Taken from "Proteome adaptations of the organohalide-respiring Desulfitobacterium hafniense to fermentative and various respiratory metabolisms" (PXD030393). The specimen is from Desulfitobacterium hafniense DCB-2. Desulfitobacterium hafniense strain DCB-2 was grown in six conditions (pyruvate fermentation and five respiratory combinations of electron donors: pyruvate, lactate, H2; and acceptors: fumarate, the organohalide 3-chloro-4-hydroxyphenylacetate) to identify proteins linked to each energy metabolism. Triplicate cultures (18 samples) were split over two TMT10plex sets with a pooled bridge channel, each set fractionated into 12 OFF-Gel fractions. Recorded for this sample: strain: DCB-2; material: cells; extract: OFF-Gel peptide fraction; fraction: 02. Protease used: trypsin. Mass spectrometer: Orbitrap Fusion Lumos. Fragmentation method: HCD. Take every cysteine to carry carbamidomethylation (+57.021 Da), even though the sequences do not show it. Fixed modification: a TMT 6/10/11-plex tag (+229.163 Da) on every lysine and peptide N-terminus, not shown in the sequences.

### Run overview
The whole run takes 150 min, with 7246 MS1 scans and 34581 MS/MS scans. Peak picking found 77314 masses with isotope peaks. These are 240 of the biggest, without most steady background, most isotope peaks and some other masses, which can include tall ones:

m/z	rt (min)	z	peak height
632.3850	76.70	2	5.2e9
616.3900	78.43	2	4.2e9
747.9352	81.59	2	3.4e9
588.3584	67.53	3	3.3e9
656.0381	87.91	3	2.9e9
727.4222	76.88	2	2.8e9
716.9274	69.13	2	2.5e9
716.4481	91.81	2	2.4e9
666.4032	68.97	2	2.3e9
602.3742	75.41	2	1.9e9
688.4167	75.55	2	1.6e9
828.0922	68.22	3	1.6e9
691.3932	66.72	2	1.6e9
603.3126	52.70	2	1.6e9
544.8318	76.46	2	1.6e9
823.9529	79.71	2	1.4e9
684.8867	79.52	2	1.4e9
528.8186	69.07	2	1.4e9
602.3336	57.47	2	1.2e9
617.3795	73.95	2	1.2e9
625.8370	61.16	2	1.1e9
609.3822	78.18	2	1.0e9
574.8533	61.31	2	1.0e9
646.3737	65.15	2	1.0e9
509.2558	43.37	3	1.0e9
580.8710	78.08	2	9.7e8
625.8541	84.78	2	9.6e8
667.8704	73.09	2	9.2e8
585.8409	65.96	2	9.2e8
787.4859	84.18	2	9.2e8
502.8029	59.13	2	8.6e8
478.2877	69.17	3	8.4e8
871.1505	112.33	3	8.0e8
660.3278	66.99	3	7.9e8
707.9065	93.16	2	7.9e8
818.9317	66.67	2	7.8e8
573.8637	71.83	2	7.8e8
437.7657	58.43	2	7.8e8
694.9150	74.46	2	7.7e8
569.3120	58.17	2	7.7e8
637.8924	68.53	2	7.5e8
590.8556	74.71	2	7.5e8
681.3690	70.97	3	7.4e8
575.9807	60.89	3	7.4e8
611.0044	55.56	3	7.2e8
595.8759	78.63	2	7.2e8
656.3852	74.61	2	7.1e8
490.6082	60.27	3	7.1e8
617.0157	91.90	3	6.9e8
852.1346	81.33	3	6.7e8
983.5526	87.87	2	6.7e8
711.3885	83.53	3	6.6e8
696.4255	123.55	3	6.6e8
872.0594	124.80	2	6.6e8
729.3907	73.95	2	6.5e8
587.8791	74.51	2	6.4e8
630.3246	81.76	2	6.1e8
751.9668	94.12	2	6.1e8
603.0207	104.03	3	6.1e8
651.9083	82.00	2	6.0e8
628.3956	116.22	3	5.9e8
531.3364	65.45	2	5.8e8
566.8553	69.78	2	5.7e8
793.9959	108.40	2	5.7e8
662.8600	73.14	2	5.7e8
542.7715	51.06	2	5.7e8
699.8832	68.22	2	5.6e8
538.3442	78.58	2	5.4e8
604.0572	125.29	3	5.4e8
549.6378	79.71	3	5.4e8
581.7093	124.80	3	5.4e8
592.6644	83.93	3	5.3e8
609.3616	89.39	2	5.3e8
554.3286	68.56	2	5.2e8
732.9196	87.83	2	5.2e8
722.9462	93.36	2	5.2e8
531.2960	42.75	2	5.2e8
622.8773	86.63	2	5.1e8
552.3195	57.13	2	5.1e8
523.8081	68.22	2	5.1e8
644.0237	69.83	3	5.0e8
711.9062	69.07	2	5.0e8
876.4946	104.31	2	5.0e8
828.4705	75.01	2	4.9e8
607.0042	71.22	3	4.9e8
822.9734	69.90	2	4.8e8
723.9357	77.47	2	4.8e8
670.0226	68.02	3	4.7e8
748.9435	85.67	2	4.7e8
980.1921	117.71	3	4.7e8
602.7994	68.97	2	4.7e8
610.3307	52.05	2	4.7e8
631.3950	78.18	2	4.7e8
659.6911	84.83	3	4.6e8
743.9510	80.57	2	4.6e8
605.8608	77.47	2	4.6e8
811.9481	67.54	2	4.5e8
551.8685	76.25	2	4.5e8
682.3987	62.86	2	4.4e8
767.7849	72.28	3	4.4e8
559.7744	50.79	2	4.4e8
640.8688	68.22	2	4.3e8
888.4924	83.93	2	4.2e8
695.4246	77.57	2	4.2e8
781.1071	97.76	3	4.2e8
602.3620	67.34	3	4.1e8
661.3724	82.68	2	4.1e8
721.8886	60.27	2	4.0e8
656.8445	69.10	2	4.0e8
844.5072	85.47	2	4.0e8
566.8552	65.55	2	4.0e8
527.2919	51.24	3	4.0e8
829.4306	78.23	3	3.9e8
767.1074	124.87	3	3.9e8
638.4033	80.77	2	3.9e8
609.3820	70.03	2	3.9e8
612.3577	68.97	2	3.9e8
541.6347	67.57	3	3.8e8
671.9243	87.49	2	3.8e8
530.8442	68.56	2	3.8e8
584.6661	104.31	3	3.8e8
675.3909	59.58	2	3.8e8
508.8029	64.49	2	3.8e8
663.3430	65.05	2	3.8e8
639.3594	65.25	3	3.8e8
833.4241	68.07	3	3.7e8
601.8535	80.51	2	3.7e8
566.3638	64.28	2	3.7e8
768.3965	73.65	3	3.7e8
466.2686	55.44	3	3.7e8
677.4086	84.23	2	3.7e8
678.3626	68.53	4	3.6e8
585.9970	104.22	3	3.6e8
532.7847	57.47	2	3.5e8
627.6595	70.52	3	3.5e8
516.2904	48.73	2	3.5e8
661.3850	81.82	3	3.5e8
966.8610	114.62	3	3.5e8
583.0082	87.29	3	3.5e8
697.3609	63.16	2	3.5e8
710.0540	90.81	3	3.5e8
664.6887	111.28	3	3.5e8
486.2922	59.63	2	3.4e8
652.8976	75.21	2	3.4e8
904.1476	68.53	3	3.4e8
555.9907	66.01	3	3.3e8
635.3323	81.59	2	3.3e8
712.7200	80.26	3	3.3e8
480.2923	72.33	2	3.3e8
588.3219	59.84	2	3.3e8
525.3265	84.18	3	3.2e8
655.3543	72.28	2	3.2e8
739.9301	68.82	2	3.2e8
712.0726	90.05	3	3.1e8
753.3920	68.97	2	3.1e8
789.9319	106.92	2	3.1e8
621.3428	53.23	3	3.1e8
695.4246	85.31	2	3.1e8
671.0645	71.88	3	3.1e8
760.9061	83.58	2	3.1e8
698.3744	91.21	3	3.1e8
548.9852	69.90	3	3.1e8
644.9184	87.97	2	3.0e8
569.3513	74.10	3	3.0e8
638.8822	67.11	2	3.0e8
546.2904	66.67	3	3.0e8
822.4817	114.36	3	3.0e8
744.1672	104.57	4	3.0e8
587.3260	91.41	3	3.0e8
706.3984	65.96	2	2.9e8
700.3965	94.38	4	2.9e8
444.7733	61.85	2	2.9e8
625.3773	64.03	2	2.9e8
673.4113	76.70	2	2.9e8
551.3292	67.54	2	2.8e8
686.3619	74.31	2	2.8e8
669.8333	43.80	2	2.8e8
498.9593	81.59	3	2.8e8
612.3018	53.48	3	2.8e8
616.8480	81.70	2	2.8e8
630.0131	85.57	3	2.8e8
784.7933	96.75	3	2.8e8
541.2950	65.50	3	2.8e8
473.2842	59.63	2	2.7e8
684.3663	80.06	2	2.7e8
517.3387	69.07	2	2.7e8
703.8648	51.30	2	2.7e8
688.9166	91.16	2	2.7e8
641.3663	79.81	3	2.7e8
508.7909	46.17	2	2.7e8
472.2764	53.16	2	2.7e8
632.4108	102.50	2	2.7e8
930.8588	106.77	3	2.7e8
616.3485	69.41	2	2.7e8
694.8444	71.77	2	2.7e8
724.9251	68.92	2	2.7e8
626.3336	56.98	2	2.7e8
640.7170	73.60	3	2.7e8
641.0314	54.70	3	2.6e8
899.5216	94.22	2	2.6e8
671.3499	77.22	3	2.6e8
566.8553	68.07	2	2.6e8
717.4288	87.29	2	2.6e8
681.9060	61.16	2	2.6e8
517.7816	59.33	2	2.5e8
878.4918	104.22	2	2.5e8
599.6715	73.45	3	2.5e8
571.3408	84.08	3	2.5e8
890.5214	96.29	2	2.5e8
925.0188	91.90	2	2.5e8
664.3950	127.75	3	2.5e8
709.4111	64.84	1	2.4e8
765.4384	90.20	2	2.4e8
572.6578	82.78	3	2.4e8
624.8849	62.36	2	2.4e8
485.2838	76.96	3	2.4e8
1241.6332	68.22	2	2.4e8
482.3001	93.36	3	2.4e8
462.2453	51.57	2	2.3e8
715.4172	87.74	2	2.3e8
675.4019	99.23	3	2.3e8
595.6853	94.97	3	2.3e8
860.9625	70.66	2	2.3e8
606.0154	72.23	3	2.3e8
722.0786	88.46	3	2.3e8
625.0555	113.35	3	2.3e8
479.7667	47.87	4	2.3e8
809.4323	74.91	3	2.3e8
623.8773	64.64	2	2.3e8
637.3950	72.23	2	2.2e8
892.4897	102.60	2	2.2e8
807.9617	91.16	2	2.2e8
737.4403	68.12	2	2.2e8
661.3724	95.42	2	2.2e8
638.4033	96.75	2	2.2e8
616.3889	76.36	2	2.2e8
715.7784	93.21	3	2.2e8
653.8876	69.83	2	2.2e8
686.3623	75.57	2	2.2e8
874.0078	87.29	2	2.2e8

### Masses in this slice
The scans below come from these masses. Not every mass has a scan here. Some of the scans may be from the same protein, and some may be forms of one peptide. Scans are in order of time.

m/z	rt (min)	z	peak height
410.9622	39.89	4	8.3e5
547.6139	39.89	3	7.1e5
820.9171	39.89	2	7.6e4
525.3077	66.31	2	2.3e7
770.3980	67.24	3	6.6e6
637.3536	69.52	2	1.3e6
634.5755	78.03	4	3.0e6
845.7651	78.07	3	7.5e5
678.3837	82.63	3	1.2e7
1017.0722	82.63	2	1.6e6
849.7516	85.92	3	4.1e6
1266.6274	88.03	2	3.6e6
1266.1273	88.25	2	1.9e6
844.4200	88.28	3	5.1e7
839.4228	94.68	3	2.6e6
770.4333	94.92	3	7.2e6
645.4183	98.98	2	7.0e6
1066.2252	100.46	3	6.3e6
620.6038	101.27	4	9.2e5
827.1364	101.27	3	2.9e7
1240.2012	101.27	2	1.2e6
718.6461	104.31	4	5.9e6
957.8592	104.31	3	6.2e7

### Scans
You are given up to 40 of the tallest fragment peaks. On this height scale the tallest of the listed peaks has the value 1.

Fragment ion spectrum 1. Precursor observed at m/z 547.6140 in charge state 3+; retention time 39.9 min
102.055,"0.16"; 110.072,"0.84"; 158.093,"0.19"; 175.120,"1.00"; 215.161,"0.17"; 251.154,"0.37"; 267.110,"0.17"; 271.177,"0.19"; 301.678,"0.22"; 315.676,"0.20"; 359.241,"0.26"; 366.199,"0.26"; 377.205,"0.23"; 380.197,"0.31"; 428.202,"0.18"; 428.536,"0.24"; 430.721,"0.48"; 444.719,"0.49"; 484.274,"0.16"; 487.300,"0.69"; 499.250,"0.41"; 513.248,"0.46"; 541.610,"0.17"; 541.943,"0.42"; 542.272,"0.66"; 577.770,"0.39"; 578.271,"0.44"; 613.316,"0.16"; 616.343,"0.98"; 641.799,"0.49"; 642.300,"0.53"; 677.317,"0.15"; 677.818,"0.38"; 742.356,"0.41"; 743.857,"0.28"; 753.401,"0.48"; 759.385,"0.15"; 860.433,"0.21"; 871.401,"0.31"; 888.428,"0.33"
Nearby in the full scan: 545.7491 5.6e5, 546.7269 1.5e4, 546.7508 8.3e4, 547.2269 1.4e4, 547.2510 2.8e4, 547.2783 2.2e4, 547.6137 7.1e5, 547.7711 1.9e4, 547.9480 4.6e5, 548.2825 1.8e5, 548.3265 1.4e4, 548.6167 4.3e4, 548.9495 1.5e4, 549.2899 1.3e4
Identified fragments: y1+ +R (175.120), y3+ +AL (359.241), y4+ +Q (487.300), y5+ +E (616.343), y6+ +H (753.401), y6++ (377.205), b2++ +RD (251.154), b3++ +E (315.676), b4+ +E (759.385), b4++ (380.197), b5+ +E (888.428), b5++ (444.719), b6++ +H (513.248), b7++ +E (577.770), b8++ +Q (641.799), b9++ +A (677.317), y1-NH3+ (158.093), y2-NH3+ (271.177), b2-NH3+ (484.274), b3-NH3+ (613.316), b4-NH3+ (742.356), b5-NH3+ (871.401), a5+ (860.433), parent-H2O+++ (541.610), parent-NH3+++ (541.943), int(EH) (267.110), E immonium (102.055), H immonium (110.072), parent-NH3+++ 13C (542.272), b7++ 13C (578.271), b8++ 13C (642.300)
Peptide matches:
* RDEEEHEQALR 0.99

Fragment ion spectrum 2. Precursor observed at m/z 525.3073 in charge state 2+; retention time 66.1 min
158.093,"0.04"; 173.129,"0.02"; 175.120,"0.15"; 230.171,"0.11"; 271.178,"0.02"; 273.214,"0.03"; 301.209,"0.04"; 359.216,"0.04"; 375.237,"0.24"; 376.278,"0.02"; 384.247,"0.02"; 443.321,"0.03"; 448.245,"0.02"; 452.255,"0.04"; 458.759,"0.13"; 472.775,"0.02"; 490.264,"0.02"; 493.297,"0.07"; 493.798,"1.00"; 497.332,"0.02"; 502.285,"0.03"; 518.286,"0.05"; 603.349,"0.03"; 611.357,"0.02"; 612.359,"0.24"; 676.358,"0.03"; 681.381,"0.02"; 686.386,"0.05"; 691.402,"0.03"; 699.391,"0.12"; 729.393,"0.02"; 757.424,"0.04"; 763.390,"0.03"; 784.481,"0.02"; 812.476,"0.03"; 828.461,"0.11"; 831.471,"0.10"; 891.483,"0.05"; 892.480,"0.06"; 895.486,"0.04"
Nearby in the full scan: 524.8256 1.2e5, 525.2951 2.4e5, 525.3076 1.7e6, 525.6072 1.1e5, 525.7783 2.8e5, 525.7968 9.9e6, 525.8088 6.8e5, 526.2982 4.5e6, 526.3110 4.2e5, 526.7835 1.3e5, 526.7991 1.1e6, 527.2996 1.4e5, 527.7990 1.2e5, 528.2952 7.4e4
Identified fragments: none made
Peptide matches: unassigned
Seems to contain ions of: AM(ox)LDSLR, 2+, precursor 525.80. Ions: y1+ (175.120), y3+ (375.237), b2+ (448.245), y4+ (490.264), y5+ (603.349), b4+ (676.358), b5+ (763.390)

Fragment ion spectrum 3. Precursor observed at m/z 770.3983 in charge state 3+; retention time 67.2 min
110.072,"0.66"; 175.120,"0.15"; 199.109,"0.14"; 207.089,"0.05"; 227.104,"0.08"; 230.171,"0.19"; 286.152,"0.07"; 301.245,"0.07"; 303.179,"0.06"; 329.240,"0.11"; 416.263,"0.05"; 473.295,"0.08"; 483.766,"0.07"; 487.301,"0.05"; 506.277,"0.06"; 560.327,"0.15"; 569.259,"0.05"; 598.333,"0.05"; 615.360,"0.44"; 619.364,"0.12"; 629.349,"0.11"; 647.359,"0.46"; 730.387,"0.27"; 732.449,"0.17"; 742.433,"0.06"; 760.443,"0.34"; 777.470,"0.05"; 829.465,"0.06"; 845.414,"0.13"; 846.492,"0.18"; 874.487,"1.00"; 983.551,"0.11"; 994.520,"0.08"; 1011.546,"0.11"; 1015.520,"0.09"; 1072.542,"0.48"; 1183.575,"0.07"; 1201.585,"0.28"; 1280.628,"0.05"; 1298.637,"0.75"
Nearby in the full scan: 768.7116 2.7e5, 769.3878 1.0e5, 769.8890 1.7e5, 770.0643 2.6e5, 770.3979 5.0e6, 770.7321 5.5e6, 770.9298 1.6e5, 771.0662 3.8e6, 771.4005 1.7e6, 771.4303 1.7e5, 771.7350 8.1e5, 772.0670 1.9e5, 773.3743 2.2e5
Identified fragments: y1+ +R (175.120), y2+ +Q (303.179), y3+ +I (416.263), y4+ +A (487.301), y5+ +Q (615.360), y6+ +D (730.387), y7+ +D (845.414), y9+ +GL (1015.520), y10+ +G (1072.542), y11+ +E (1201.585), y12+ +P (1298.637), b1+ +V (329.240), b3+ +GS (473.295), b4+ +S (560.327), b5+ +S (647.359), b6+ +L (760.443), b7+ +N (874.487), b8+ +H (1011.546), b8++ (506.277), y2-NH3+ (286.152), y5-NH3+ (598.333), y11-H2O+ (1183.575), y12-H2O+ (1280.628), b5-H2O+ (629.349), b6-H2O+ (742.433), b8-NH3+ (994.520), a1+ (301.245), a5+ (619.364), a6+ (732.449), a7+ (846.492), a8+ (983.551), int(PE-CO) (199.109), int(PE) (227.104), int(PEGGLD) (569.259), H immonium (110.072), cleaved tag (230.171)
Peptide matches:
* VGSSSLNHPEGGLDDQAIQR 0.99

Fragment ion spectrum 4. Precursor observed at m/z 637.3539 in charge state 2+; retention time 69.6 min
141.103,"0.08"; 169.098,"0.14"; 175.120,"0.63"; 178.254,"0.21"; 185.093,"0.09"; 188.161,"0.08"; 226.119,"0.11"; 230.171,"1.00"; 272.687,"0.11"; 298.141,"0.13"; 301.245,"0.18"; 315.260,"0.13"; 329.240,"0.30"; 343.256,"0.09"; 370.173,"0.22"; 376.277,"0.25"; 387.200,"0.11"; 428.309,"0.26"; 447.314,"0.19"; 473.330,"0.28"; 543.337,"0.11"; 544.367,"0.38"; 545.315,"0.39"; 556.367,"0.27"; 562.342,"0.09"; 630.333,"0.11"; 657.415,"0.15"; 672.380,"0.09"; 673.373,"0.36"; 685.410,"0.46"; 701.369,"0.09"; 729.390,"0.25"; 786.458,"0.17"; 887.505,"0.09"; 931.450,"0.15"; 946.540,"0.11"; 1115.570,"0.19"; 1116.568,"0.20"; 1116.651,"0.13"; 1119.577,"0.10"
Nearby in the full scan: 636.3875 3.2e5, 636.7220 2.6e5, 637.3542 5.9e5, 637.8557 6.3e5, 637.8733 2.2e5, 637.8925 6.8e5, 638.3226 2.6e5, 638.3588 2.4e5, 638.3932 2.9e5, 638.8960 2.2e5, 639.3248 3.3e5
Identified fragments: y1+ +R (175.120), y3+ +PD (387.200), y6+ +QLT (729.390), y8+ +SD (931.450), b1+ +L (343.256), b3+ +SD (545.315), b4+ +Q (673.373), b5+ +L (786.458), b6+ +T (887.505), y3-NH3+ (370.173), a1+ (315.260), cleaved tag (230.171)
Peptide matches:
* LSDQLTPDR 0.99

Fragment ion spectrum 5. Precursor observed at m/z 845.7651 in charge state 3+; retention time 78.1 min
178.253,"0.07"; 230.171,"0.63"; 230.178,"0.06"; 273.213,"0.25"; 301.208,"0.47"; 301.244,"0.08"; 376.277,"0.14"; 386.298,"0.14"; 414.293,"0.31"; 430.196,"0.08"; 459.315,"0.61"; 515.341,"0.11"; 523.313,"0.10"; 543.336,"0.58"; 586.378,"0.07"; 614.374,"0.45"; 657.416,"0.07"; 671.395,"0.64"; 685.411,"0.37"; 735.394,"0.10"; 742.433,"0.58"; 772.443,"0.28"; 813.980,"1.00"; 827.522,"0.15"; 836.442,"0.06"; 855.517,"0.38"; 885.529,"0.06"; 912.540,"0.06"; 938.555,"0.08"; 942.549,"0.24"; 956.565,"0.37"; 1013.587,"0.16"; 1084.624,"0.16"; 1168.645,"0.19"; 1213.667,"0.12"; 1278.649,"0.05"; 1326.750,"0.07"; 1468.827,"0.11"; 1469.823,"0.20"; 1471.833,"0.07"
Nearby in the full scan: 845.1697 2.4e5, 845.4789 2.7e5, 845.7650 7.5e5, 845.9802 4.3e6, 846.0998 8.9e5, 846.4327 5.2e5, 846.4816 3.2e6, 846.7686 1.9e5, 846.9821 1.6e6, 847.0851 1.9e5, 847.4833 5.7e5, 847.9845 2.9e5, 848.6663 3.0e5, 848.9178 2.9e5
Identified fragments: y11+ (1278.649), b5++ (430.196), cleaved tag (230.171)
Peptide matches:
* HSEEM(ox)LATIPNLEGEEVVHR 0.60
Probable second peptide in the scan: AIEAAGITPDM(ox)K, 2+, precursor 845.98. Ions: y1+ (376.277), b2+ (414.293), y2+ (523.313), b3+ (543.336), b4+ (614.374), b5+ (685.411), y4+ (735.394), b6+ (742.433), y5+ (836.442), b7+ (855.517), b8+ (956.565), b10+ (1168.645)

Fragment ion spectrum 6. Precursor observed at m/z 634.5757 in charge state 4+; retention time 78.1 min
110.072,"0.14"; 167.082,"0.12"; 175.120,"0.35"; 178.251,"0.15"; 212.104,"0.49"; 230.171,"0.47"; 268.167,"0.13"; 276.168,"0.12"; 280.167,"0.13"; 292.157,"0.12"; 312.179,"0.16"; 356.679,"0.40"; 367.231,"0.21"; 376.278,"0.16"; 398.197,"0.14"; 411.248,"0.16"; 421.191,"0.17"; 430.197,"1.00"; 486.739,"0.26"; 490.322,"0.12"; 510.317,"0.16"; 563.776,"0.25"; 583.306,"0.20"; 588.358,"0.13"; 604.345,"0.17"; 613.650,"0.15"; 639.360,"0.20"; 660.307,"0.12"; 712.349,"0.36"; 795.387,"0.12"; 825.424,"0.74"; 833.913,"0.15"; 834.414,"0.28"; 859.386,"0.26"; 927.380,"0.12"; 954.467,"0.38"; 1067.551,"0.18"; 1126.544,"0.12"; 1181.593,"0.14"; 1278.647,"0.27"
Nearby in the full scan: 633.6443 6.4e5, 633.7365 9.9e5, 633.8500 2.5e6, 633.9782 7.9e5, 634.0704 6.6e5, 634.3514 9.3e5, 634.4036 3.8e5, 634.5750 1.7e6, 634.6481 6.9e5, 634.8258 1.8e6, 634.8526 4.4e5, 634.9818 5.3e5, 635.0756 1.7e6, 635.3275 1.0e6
Identified fragments: y1+ +R (175.120), y2+ +H (312.179), y3+ +V (411.248), y4+ +V (510.317), y5+ +E (639.360), y7+ +GE (825.424), y8+ +E (954.467), y9+ +L (1067.551), y10+ +N (1181.593), y11+ +P (1278.647), b1+ +H (367.231), b3+ +SE (583.306), b3++ (292.157), b4+ +E (712.349), b4++ (356.679), b5+ +M(ox) (859.386), b5++ (430.197), b6++ +L (486.739), b5-CH4SO+ (795.387), b5-H2O++ (421.191), b8-H2O+ (1126.544), b8-H2O++ (563.776), int(PN) (212.104), H immonium (110.072), cleaved tag (230.171)
Peptide matches:
* HSEEM(ox)LATIPNLEGEEVVHR 0.99

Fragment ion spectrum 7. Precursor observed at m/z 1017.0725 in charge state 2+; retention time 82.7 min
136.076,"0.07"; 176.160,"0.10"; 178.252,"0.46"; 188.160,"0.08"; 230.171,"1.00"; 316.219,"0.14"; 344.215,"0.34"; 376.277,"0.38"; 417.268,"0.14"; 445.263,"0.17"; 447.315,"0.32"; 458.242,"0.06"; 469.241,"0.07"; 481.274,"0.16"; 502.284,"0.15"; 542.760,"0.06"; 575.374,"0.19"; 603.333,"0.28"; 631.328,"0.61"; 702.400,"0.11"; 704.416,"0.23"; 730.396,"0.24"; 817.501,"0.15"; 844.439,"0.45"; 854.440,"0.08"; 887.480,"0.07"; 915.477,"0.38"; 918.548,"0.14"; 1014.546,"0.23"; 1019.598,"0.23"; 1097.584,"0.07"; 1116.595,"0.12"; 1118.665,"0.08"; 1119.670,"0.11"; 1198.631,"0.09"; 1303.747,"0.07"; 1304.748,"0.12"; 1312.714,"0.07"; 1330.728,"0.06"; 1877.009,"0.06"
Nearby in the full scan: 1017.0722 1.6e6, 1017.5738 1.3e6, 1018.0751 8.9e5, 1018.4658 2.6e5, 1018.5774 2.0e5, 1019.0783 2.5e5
Identified fragments: y1+ +K (376.277), y2+ +A (447.315), y3+ +Q (575.374), y4+ +E (704.416), y5+ +I (817.501), y6+ +T (918.548), y7+ +T (1019.598), y8+ +V (1118.665), y10+ +NA (1303.747), b1+ +N (344.215), b2+ +T (445.263), b3+ +G (502.284), b4+ +E (631.328), b5+ +V (730.396), b6+ +N (844.439), b7+ +A (915.477), b8+ +V (1014.546), b9-H2O+ (1097.584), b10-H2O+ (1198.631), a1+ (316.219), a2+ (417.268), a4+ (603.333), a5+ (702.400), a7+ (887.480), cleaved tag (230.171), y8+ 13C (1119.670)
Peptide matches:
* NTGEVNAVTTIEQAK 0.99

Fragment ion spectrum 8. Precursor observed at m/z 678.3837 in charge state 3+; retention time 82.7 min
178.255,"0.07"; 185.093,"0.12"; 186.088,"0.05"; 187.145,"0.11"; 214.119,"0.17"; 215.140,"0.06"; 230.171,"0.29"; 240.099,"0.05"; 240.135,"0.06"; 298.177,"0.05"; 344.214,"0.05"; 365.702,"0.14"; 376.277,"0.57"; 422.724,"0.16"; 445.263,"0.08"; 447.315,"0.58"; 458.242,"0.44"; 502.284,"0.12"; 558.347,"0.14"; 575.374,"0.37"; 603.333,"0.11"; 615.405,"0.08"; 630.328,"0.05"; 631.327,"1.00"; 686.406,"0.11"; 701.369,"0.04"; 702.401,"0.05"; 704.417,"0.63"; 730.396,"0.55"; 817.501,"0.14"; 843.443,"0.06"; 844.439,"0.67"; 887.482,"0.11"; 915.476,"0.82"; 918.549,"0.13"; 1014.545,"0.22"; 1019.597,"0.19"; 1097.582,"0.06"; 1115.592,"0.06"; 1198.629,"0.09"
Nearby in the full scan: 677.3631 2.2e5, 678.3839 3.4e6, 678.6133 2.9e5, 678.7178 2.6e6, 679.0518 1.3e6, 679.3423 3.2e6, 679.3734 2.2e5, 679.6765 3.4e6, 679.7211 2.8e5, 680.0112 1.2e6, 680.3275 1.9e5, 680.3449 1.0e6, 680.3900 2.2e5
Same neutral mass as scan 7, in a different charge state and at about the same time. The peaks in common include that scan's b8+, y1+, y2+, y3+, y4+, y5+, y6+ and y7+.
Identified fragments: y1+ +K (376.277), y2+ +A (447.315), y3+ +Q (575.374), y4+ +E (704.417), y5+ +I (817.501), y6+ +T (918.549), y7+ +T (1019.597), b1+ +N (344.214), b2+ +T (445.263), b3+ +G (502.284), b4+ +E (631.327), b5+ +V (730.396), b6+ +N (844.439), b7+ +A (915.476), b8+ +V (1014.545), b9+ +T (1115.592), y3-NH3+ (558.347), y4-H2O+ (686.406), b9-H2O+ (1097.582), b10-H2O+ (1198.629), a4+ (603.333), a5+ (702.401), a7+ (887.482), int(NA) (186.088), int(TI-CO) (187.145), int(VN) (214.119), int(TI) (215.140), cleaved tag (230.171)
Peptide matches:
* NTGEVNAVTTIEQAK 0.99

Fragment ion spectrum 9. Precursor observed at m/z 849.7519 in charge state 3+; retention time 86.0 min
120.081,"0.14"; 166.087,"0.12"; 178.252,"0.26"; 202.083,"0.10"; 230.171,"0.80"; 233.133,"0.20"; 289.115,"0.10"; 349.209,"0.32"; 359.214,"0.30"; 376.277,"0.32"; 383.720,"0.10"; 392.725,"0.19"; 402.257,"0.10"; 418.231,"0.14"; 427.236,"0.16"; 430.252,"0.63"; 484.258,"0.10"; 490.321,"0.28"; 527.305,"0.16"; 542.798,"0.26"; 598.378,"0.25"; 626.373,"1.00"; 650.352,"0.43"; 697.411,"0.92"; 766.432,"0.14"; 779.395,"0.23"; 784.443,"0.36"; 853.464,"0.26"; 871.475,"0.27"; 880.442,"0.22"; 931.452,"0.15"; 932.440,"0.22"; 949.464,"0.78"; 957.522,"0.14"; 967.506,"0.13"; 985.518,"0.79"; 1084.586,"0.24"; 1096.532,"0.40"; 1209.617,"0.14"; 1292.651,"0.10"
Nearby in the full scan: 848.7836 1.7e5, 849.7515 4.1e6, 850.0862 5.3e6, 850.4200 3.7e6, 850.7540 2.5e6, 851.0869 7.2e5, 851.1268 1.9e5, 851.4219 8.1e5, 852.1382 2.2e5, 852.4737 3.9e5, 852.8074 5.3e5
Identified fragments: y1+ +K (376.277), y2+ +N (490.321), y3+ +C (650.352), y4+ +E (779.395), y5+ +T (880.442), b1+ +E (359.214), b2+ +A (430.252), b3+ +P (527.305), a2+ (402.257), cleaved tag (230.171)
Peptide matches:
* EAPIASSN(deam)VMLYCTECNK with an M+1 precursor 0.80

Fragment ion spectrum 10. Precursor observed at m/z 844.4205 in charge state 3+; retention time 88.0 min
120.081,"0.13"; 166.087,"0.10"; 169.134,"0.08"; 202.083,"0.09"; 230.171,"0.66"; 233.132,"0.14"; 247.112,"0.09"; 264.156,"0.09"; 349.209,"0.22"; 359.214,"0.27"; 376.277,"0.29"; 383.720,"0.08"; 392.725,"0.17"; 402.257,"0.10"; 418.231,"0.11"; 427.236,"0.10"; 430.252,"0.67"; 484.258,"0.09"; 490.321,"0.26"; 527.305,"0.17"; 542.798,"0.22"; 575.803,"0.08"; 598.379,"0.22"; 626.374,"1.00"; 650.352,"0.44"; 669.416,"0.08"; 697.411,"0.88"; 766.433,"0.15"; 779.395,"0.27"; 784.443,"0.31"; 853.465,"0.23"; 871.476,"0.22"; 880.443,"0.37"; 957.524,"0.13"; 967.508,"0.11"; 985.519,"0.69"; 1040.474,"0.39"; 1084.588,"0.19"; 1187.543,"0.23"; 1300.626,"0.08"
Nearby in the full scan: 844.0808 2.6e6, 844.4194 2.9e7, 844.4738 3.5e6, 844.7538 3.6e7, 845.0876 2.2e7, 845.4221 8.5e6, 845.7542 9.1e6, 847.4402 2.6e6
Identified fragments: y1+ +K (376.277), y2+ +N (490.321), y3+ +C (650.352), y4+ +E (779.395), y5+ +T (880.443), y6+ +C (1040.474), y7+ +F (1187.543), y8+ +L (1300.626), b1+ +E (359.214), b2+ +A (430.252), b3+ +P (527.305), b4+ +V (626.374), b5+ +A (697.411), b6+ +S (784.443), b7+ +S (871.476), b8+ +N (985.519), b9+ +V (1084.588), b6-H2O+ (766.433), b7-H2O+ (853.465), b8-H2O+ (967.508), a2+ (402.257), a4+ (598.379), a5+ (669.416), a8+ (957.524), int(SN) (202.083), int(VM(ox)) (247.112), F immonium (120.081), cleaved tag (230.171)
Peptide matches:
* EAPVASSNVM(ox)LFCTECNK 0.99

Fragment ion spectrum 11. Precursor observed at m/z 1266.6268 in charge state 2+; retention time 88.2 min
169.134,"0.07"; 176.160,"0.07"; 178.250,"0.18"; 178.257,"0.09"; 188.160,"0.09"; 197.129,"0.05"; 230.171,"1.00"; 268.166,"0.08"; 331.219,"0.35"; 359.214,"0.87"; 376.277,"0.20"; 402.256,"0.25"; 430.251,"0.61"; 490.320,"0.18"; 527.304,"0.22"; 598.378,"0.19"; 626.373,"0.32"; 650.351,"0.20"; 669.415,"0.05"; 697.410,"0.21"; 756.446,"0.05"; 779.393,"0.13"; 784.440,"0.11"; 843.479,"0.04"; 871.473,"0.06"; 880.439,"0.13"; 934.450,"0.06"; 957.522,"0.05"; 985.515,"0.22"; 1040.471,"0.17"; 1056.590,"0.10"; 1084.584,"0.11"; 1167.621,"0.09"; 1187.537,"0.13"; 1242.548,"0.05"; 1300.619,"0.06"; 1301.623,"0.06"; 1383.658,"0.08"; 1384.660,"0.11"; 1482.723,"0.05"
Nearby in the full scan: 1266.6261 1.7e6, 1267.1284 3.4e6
Identified fragments: y1+ +K (376.277), y2+ +N (490.320), y3+ +C (650.351), y4+ +E (779.393), y5+ +T (880.439), y6+ +C (1040.471), y7+ +F (1187.537), y8+ +L (1300.619), b1+ +E (359.214), b2+ +A (430.251), b3+ +P (527.304), b4+ +V (626.373), b5+ +A (697.410), b6+ +S (784.440), b7+ +S (871.473), b8+ +N (985.515), b9+ +V (1084.584), y9-CH4SO+ (1383.658), y10-CH4SO+ (1482.723), b10-CH4SO+ (1167.621), a1+ (331.219), a2+ (402.256), a4+ (598.378), a5+ (669.415), a6+ (756.446), a7+ (843.479), a8+ (957.522), a9+ (1056.590), int(PV-CO) (169.134), int(PV) (197.129), int(APV) (268.166), cleaved tag (230.171), y8+ 13C (1301.623), y9-CH4SO+ 13C (1384.660)
Peptide matches:
* EAPVASSNVM(ox)LFCTECNK with an M+1 precursor 0.99

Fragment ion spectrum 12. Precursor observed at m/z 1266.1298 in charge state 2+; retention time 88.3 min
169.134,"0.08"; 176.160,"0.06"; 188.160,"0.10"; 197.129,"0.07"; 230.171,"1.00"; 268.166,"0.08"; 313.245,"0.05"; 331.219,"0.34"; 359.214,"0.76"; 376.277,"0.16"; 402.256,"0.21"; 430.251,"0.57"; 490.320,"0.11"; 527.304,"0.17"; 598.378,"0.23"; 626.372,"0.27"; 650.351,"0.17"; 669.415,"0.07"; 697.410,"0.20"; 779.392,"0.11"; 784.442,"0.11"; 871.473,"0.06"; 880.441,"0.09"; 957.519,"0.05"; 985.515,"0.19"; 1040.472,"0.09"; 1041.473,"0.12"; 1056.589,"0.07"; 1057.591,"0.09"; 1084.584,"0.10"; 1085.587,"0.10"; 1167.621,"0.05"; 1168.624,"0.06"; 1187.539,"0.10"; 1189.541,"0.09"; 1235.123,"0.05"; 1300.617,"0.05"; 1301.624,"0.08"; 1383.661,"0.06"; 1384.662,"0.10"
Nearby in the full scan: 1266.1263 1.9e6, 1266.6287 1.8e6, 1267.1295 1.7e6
The same neutral mass as scan 10, at another charge and at about the same time. Shared peaks include that scan's y1+, y2+, y3+, y4+, y5+, y6+, y7+ and y8+.
Identified fragments: y1+ +K (376.277), y2+ +N (490.320), y3+ +C (650.351), y4+ +E (779.392), y5+ +T (880.441), y6+ +C (1040.472), y7+ +F (1187.539), y8+ +L (1300.617), b1+ +E (359.214), b2+ +A (430.251), b3+ +P (527.304), b4+ +V (626.372), b5+ +A (697.410), b6+ +S (784.442), b7+ +S (871.473), b8+ +N (985.515), b9+ +V (1084.584), y9-CH4SO+ (1383.661), b10-CH4SO+ (1167.621), a1+ (331.219), a2+ (402.256), a4+ (598.378), a5+ (669.415), a8+ (957.519), a9+ (1056.589), int(PV-CO) (169.134), int(PV) (197.129), int(APV) (268.166), cleaved tag (230.171), a9+ 13C (1057.591), b9+ 13C (1085.587), b10-CH4SO+ 13C (1168.624), y8+ 13C (1301.624), y9-CH4SO+ 13C (1384.662)
Peptide matches:
* EAPVASSNVM(ox)LFCTECNK 0.99

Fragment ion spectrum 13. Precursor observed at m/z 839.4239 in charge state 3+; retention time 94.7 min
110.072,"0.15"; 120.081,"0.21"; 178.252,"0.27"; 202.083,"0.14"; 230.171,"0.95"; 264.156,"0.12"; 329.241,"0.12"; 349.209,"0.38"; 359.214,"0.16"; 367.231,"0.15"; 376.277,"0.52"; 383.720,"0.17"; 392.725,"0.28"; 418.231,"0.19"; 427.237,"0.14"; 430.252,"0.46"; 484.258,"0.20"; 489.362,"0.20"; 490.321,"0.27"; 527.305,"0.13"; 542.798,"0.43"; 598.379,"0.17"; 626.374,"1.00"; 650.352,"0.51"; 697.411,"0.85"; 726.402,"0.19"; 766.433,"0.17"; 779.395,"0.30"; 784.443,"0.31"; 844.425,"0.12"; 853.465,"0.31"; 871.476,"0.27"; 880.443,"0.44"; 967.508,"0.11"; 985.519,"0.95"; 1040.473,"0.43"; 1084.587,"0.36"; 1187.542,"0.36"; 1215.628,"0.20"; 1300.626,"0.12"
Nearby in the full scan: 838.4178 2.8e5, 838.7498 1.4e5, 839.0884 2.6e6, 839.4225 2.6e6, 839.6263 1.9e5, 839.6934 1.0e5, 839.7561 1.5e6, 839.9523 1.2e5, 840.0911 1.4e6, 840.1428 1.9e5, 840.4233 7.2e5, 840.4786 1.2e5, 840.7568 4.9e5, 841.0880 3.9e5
Identified fragments: y1+ +K (376.277), y2+ +N (490.321), y3+ +C (650.352), y4+ +E (779.395), y5+ +T (880.443), y6+ +C (1040.473), y7+ +F (1187.542), y8+ +L (1300.626), b1+ +E (359.214), b2+ +A (430.252), b3+ +P (527.305), b4+ +V (626.374), b5+ +A (697.411), b6+ +S (784.443), b7+ +S (871.476), b8+ +N (985.519), b9+ +V (1084.587), b10+ +M (1215.628), b6-H2O+ (766.433), b7-H2O+ (853.465), b8-H2O+ (967.508), a4+ (598.379), int(SN) (202.083), F immonium (120.081), cleaved tag (230.171)
Peptide matches:
* EAPVASSNVMLFCTECNK with an M+1 precursor 0.99

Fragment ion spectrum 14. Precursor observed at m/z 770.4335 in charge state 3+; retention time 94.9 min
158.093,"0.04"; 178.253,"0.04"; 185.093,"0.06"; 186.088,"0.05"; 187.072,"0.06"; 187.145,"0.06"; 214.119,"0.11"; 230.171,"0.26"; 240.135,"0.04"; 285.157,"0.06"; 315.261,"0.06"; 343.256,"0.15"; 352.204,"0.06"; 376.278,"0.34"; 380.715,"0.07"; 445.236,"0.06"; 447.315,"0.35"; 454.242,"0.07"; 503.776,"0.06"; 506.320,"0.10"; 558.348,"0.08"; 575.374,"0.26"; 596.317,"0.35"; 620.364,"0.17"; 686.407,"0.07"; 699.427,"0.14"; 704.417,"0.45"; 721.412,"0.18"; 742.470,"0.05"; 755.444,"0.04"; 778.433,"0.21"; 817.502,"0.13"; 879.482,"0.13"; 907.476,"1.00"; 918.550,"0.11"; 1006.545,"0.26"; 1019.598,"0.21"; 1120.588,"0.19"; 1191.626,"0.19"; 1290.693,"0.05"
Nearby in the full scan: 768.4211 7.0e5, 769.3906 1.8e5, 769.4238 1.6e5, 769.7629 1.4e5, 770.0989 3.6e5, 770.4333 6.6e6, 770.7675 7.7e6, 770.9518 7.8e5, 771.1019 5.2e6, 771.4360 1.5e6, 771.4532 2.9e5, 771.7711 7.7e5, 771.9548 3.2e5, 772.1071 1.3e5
Compared with scan 7, the neutral mass is about 276.15 Da heavier. Recurring here: that scan's y1+, y2+, y3+, y4+, y5+, y6+ and y7+. Moved by the same mass: that scan's b1+ to 620.364 (b3+ here), b2+ to 721.412 (b4+ here), b3+ to 778.433 (b5+ here), b4+ to 907.476 (b6+ here), b5+ to 1006.545 (b7+ here).
Identified fragments: y1+ +K (376.278), y2+ +A (447.315), y3+ +Q (575.374), y4+ +E (704.417), y5+ +I (817.502), y6+ +T (918.550), y7+ +T (1019.598), b1+ +I (343.256), b2+ +Y (506.320), b3+ +N (620.364), b4+ +T (721.412), b5+ +G (778.433), b6+ +E (907.476), b7+ +V (1006.545), b8+ +N (1120.588), b9+ +A (1191.626), b10+ +V (1290.693), y3-NH3+ (558.348), y4-H2O+ (686.407), a1+ (315.261), a6+ (879.482), int(NA-CO) (158.093), int(NA) (186.088), int(GE) (187.072), int(VN) (214.119), int(VNA) (285.157), cleaved tag (230.171)
Peptide matches:
* IYNTGEVNAVTTIEQAK 0.99

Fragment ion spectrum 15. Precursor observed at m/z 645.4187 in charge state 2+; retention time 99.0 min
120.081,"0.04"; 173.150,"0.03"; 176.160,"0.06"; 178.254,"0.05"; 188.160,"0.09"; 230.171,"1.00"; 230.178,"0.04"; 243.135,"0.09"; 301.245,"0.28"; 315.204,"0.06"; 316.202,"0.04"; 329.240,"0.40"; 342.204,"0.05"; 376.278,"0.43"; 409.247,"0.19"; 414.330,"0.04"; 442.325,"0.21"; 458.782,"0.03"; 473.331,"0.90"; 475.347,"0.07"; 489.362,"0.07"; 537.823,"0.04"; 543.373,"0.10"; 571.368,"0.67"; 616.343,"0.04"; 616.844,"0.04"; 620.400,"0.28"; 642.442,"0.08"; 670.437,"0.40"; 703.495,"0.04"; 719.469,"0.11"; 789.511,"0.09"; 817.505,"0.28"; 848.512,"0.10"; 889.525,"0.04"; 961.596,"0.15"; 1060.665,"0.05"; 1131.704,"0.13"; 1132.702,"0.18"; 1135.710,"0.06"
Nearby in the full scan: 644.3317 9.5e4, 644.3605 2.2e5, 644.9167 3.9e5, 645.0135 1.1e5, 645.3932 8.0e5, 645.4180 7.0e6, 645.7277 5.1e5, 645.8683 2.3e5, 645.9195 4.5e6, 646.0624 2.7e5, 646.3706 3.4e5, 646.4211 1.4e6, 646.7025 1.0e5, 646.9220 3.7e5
Identified fragments: y1+ +K (376.278), y2+ +P (473.331), y3+ +F (620.400), y4+ +V (719.469), y5+ +E (848.512), y6+ +L (961.596), b1+ +V (329.240), b2+ +L (442.325), b3+ +E (571.368), b4+ +V (670.437), b5+ +F (817.505), a1+ (301.245), a2+ (414.330), a3+ (543.373), a4+ (642.442), a5+ (789.511), int(LE) (243.135), int(LEV) (342.204), F immonium (120.081), cleaved tag (230.171)
Peptide matches:
* VLEVFPK 0.99

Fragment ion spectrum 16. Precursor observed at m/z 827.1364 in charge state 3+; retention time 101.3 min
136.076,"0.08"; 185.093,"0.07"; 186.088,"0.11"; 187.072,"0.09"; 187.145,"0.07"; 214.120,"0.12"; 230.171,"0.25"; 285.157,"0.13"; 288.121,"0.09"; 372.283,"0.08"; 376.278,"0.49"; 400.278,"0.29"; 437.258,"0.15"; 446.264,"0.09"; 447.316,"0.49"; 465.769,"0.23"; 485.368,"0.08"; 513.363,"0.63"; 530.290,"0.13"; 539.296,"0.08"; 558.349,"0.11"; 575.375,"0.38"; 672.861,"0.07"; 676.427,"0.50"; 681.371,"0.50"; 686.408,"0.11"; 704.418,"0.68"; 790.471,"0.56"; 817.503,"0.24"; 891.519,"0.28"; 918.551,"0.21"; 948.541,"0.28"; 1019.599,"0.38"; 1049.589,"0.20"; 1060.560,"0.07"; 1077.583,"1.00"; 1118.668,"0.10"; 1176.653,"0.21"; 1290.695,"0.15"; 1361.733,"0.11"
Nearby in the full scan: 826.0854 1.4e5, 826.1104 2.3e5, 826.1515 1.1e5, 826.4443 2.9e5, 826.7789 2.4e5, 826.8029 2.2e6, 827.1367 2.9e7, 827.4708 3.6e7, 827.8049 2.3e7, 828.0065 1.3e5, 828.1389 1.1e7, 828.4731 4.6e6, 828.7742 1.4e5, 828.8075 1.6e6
Compared with scan 14, the neutral mass is about 170.11 Da heavier. Shared peaks include scan 14's y1+, y2+, y3+, y4+, y5+, y6+ and y7+. Shifted by that mass: scan 14's b1+ to 513.363 (b3+ here), b2+ to 676.427 (b4+ here), b3+ to 790.471 (b5+ here), b4+ to 891.519 (b6+ here), b5+ to 948.541 (b7+ here).
Identified fragments: y1+ +K (376.278), y2+ +A (447.316), y3+ +Q (575.375), y4+ +E (704.418), y5+ +I (817.503), y6+ +T (918.551), y7+ +T (1019.599), y8+ +V (1118.668), b2+ +GL (400.278), b3+ +I (513.363), b4+ +Y (676.427), b5+ +N (790.471), b6+ +T (891.519), b7+ +G (948.541), b8+ +E (1077.583), b9+ +V (1176.653), b10+ +N (1290.695), b11+ +A (1361.733), y3-NH3+ (558.349), y4-H2O+ (686.408), b8-NH3+ (1060.560), a2+ (372.283), a3+ (485.368), a8+ (1049.589), int(NA) (186.088), int(GE) (187.072), int(VN) (214.120), int(VNA) (285.157), int(TGE) (288.121), Y immonium (136.076), cleaved tag (230.171)
Peptide matches:
* GLIYNTGEVNAVTTIEQAK 0.99

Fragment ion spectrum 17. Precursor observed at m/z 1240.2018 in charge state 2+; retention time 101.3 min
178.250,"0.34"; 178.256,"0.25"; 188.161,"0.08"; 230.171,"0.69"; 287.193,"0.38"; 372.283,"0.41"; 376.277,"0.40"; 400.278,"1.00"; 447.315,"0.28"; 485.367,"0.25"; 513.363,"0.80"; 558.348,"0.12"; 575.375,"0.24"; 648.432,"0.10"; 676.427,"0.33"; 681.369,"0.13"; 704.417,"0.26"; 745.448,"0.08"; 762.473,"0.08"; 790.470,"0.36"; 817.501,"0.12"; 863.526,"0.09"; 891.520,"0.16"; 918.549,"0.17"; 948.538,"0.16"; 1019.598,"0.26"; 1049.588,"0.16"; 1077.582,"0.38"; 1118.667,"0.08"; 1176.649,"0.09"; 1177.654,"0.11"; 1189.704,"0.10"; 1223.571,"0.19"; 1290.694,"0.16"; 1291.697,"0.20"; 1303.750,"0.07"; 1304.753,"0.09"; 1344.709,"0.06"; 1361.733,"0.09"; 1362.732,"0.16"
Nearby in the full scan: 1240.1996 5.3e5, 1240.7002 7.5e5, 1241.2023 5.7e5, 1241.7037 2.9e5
Same neutral mass as scan 16, at another charge and at about the same time. Recurring here: scan 16's y1+, y2+, y3+, y4+, y5+, y6+, y7+ and y8+.
Identified fragments: y1+ +K (376.277), y2+ +A (447.315), y3+ +Q (575.375), y4+ +E (704.417), y5+ +I (817.501), y6+ +T (918.549), y7+ +T (1019.598), y8+ +V (1118.667), y9+ +A (1189.704), y10+ +N (1303.750), b1+ +G (287.193), b2+ +L (400.278), b3+ +I (513.363), b4+ +Y (676.427), b5+ +N (790.470), b6+ +T (891.520), b7+ +G (948.538), b8+ +E (1077.582), b9+ +V (1176.649), b10+ +N (1290.694), b11+ +A (1361.733), y3-NH3+ (558.348), b11-NH3+ (1344.709), a2+ (372.283), a3+ (485.367), a4+ (648.432), a5+ (762.473), a6+ (863.526), a8+ (1049.588), cleaved tag (230.171), b9+ 13C (1177.654), b10+ 13C (1291.697), y10+ 13C (1304.753)
Peptide matches:
* GLIYNTGEVNAVTTIEQAK 0.99

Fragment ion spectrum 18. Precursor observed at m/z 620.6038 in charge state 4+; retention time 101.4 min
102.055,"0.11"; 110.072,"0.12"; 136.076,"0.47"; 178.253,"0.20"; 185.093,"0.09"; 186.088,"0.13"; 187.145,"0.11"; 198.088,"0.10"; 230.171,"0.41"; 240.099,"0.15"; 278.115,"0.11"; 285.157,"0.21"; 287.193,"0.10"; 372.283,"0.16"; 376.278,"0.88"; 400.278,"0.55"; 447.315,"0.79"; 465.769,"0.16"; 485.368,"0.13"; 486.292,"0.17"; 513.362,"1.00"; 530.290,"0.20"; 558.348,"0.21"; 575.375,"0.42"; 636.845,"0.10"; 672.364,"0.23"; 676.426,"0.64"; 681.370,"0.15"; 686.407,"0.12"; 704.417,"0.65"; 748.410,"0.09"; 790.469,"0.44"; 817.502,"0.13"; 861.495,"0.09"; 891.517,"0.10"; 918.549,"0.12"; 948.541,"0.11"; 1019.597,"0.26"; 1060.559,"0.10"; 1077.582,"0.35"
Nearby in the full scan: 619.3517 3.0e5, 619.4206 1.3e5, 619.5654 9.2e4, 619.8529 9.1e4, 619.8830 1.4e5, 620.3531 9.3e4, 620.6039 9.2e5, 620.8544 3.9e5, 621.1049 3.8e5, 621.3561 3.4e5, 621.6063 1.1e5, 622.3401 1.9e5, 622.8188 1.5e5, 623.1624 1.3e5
Same neutral mass as scan 16, in a different charge state and at about the same time. The peaks in common include scan 16's b8+, y1+, y2+, y3+, y4+, y5+, y6+ and y7+.
Identified fragments: y1+ +K (376.278), y2+ +A (447.315), y3+ +Q (575.375), y4+ +E (704.417), y5+ +I (817.502), y6+ +T (918.549), y7+ +T (1019.597), b1+ +G (287.193), b2+ +L (400.278), b3+ +I (513.362), b4+ +Y (676.426), b5+ +N (790.469), b6+ +T (891.517), b7+ +G (948.541), b8+ +E (1077.582), y3-NH3+ (558.348), y4-H2O+ (686.407), b8-NH3+ (1060.559), a2+ (372.283), a3+ (485.368), int(NA) (186.088), int(YN) (278.115), int(VNA) (285.157), E immonium (102.055), Y immonium (136.076), cleaved tag (230.171)
Peptide matches:
* GLIYNTGEVNAVTTIEQAK 0.99

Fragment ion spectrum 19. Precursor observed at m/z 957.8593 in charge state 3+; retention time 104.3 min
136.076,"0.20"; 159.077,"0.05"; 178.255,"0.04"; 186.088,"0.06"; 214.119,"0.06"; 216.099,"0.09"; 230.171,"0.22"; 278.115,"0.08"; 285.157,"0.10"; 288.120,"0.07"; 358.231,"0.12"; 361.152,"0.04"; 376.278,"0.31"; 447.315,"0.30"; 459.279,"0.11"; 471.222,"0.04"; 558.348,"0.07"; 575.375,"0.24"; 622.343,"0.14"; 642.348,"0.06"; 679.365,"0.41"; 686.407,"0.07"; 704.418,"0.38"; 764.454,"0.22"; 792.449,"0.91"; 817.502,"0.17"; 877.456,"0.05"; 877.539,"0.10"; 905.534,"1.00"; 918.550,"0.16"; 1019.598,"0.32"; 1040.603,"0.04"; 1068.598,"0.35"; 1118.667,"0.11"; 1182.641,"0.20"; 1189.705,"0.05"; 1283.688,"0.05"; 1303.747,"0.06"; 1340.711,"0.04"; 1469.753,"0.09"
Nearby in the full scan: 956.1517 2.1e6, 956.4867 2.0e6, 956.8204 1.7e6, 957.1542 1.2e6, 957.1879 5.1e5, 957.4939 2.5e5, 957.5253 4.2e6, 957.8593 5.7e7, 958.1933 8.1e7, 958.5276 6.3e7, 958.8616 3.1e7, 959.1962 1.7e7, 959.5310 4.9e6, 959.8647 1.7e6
Against scan 17, the neutral mass is about 392.17 Da heavier. Shared peaks include scan 17's y3+, y4+, y5+, y6+, y7+, y8+, y9+ and y10+. Shifted by that mass: that scan's b1+ to 679.365 (b4+ here), b2+ to 792.449 (b5+ here), b3+ to 905.534 (b6+ here), b4+ to 1068.598 (b7+ here), b5+ to 1182.641 (b8+ here).
Identified fragments: y1+ +K (376.278), y2+ +A (447.315), y3+ +Q (575.375), y4+ +E (704.418), y5+ +I (817.502), y6+ +T (918.550), y7+ +T (1019.598), y8+ +V (1118.667), y9+ +A (1189.705), y10+ +N (1303.747), b1+ +Q (358.231), b2+ +T (459.279), b3+ +Y (622.343), b4+ +G (679.365), b5+ +L (792.449), b6+ +I (905.534), b7+ +Y (1068.598), b8+ +N (1182.641), b9+ +T (1283.688), b10+ +G (1340.711), b11+ +E (1469.753), y3-NH3+ (558.348), y4-H2O+ (686.407), a5+ (764.454), a6+ (877.539), a7+ (1040.603), int(TG) (159.077), int(NA) (186.088), int(VN) (214.119), int(NT) (216.099), int(YN) (278.115), int(VNA) (285.157), int(TGE) (288.120), Y immonium (136.076), cleaved tag (230.171)
Peptide matches:
* QTYGLIYNTGEVNAVTTIEQAK 0.99

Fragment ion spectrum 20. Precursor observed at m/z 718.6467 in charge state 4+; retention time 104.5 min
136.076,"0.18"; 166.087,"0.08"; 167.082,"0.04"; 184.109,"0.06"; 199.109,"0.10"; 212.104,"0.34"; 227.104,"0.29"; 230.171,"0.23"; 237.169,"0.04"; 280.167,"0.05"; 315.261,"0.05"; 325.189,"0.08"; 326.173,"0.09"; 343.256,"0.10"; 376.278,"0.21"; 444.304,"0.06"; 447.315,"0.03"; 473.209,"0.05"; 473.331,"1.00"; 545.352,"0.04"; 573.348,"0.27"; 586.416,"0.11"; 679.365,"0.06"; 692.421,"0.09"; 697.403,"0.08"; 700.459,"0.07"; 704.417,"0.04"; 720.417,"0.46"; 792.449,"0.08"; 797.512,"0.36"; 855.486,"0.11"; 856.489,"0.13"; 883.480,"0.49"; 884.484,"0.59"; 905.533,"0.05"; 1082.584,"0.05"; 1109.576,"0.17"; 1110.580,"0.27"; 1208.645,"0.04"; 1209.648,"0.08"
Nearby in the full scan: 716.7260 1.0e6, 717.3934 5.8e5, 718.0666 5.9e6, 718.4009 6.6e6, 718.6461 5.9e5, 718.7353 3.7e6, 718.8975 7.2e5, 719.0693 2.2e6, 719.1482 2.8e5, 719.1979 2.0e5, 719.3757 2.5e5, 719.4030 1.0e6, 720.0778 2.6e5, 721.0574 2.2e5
The same neutral mass as scan 19, at another charge and at about the same time. The peaks in common include that scan's b4+, b5+, b6+, y1+, y2+ and y4+.
Identified fragments: y1+ +K (376.278), y2+ +A (447.315), y4+ +EQ (704.417), b4+ (679.365), b5+ +L (792.449), b6+ +I (905.533), Y immonium (136.076), cleaved tag (230.171)
Peptide matches:
* QTYGLIYNTGEVNAVTTIEQAK 0.90

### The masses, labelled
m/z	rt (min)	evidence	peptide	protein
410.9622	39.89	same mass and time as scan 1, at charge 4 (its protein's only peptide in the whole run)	RDEEEHEQALR	Rubrerythrin diiron-binding domain-containing protein (B8FPY2) (rests on one peptide)
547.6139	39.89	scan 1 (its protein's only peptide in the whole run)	RDEEEHEQALR	Rubrerythrin diiron-binding domain-containing protein (B8FPY2) (rests on one peptide)
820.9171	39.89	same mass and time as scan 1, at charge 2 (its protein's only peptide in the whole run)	RDEEEHEQALR	Rubrerythrin diiron-binding domain-containing protein (B8FPY2) (rests on one peptide)
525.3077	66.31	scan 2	no label	-
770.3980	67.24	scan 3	VGSSSLNHPEGGLDDQAIQR	proB
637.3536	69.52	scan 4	LSDQLTPDR	ABC transporter substrate-binding protein (B8FR72)
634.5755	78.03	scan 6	HSEEM(ox)LATIPNLEGEEVVHR	proB
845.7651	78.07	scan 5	HSEEM(ox)LATIPNLEGEEVVHR (uncertain)	proB, if the peptide is right
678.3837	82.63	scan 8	NTGEVNAVTTIEQAK	ABC transporter substrate-binding protein (B8FR72)
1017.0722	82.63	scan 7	NTGEVNAVTTIEQAK	ABC transporter substrate-binding protein (B8FR72)
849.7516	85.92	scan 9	EAPIASSN(deam)VMLYCTECNK with an M+1 precursor (uncertain)	rplX, if the peptide is right
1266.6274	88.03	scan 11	EAPVASSNVM(ox)LFCTECNK with an M+1 precursor	a variant or close relative of rplX
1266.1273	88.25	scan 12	EAPVASSNVM(ox)LFCTECNK	a variant or close relative of rplX
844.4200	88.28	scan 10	EAPVASSNVM(ox)LFCTECNK	a variant or close relative of rplX
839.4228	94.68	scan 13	EAPVASSNVMLFCTECNK with an M+1 precursor	a variant or close relative of rplX
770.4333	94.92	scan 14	IYNTGEVNAVTTIEQAK	ABC transporter substrate-binding protein (B8FR72)
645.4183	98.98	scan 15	VLEVFPK	rplX
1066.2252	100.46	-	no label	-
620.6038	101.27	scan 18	GLIYNTGEVNAVTTIEQAK	ABC transporter substrate-binding protein (B8FR72)
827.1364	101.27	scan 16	GLIYNTGEVNAVTTIEQAK	ABC transporter substrate-binding protein (B8FR72)
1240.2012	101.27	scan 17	GLIYNTGEVNAVTTIEQAK	ABC transporter substrate-binding protein (B8FR72)
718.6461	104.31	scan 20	QTYGLIYNTGEVNAVTTIEQAK	ABC transporter substrate-binding protein (B8FR72)
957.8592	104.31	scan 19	QTYGLIYNTGEVNAVTTIEQAK	ABC transporter substrate-binding protein (B8FR72)

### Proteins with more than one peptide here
- Scans 3 and 6: 2 peptides of Glutamate 5-kinase (proB, Q24XR7). These scans cover residues 11-30 and 342-361 of its 369 residues. Scan 5 may belong here too.
- Scans 4, 7, 8, 14, 16, 17, 18, 19 and 20: 5 peptides of ABC transporter substrate-binding protein (Dhaf_1947, B8FR72). These scans cover residues 157-187 of its 327 residues.
- Scans 10, 11, 12, 13 and 15: 2 peptides of Large ribosomal subunit protein uL24 (rplX, Q250M1) or of its close relatives. Scan 9 may belong here too.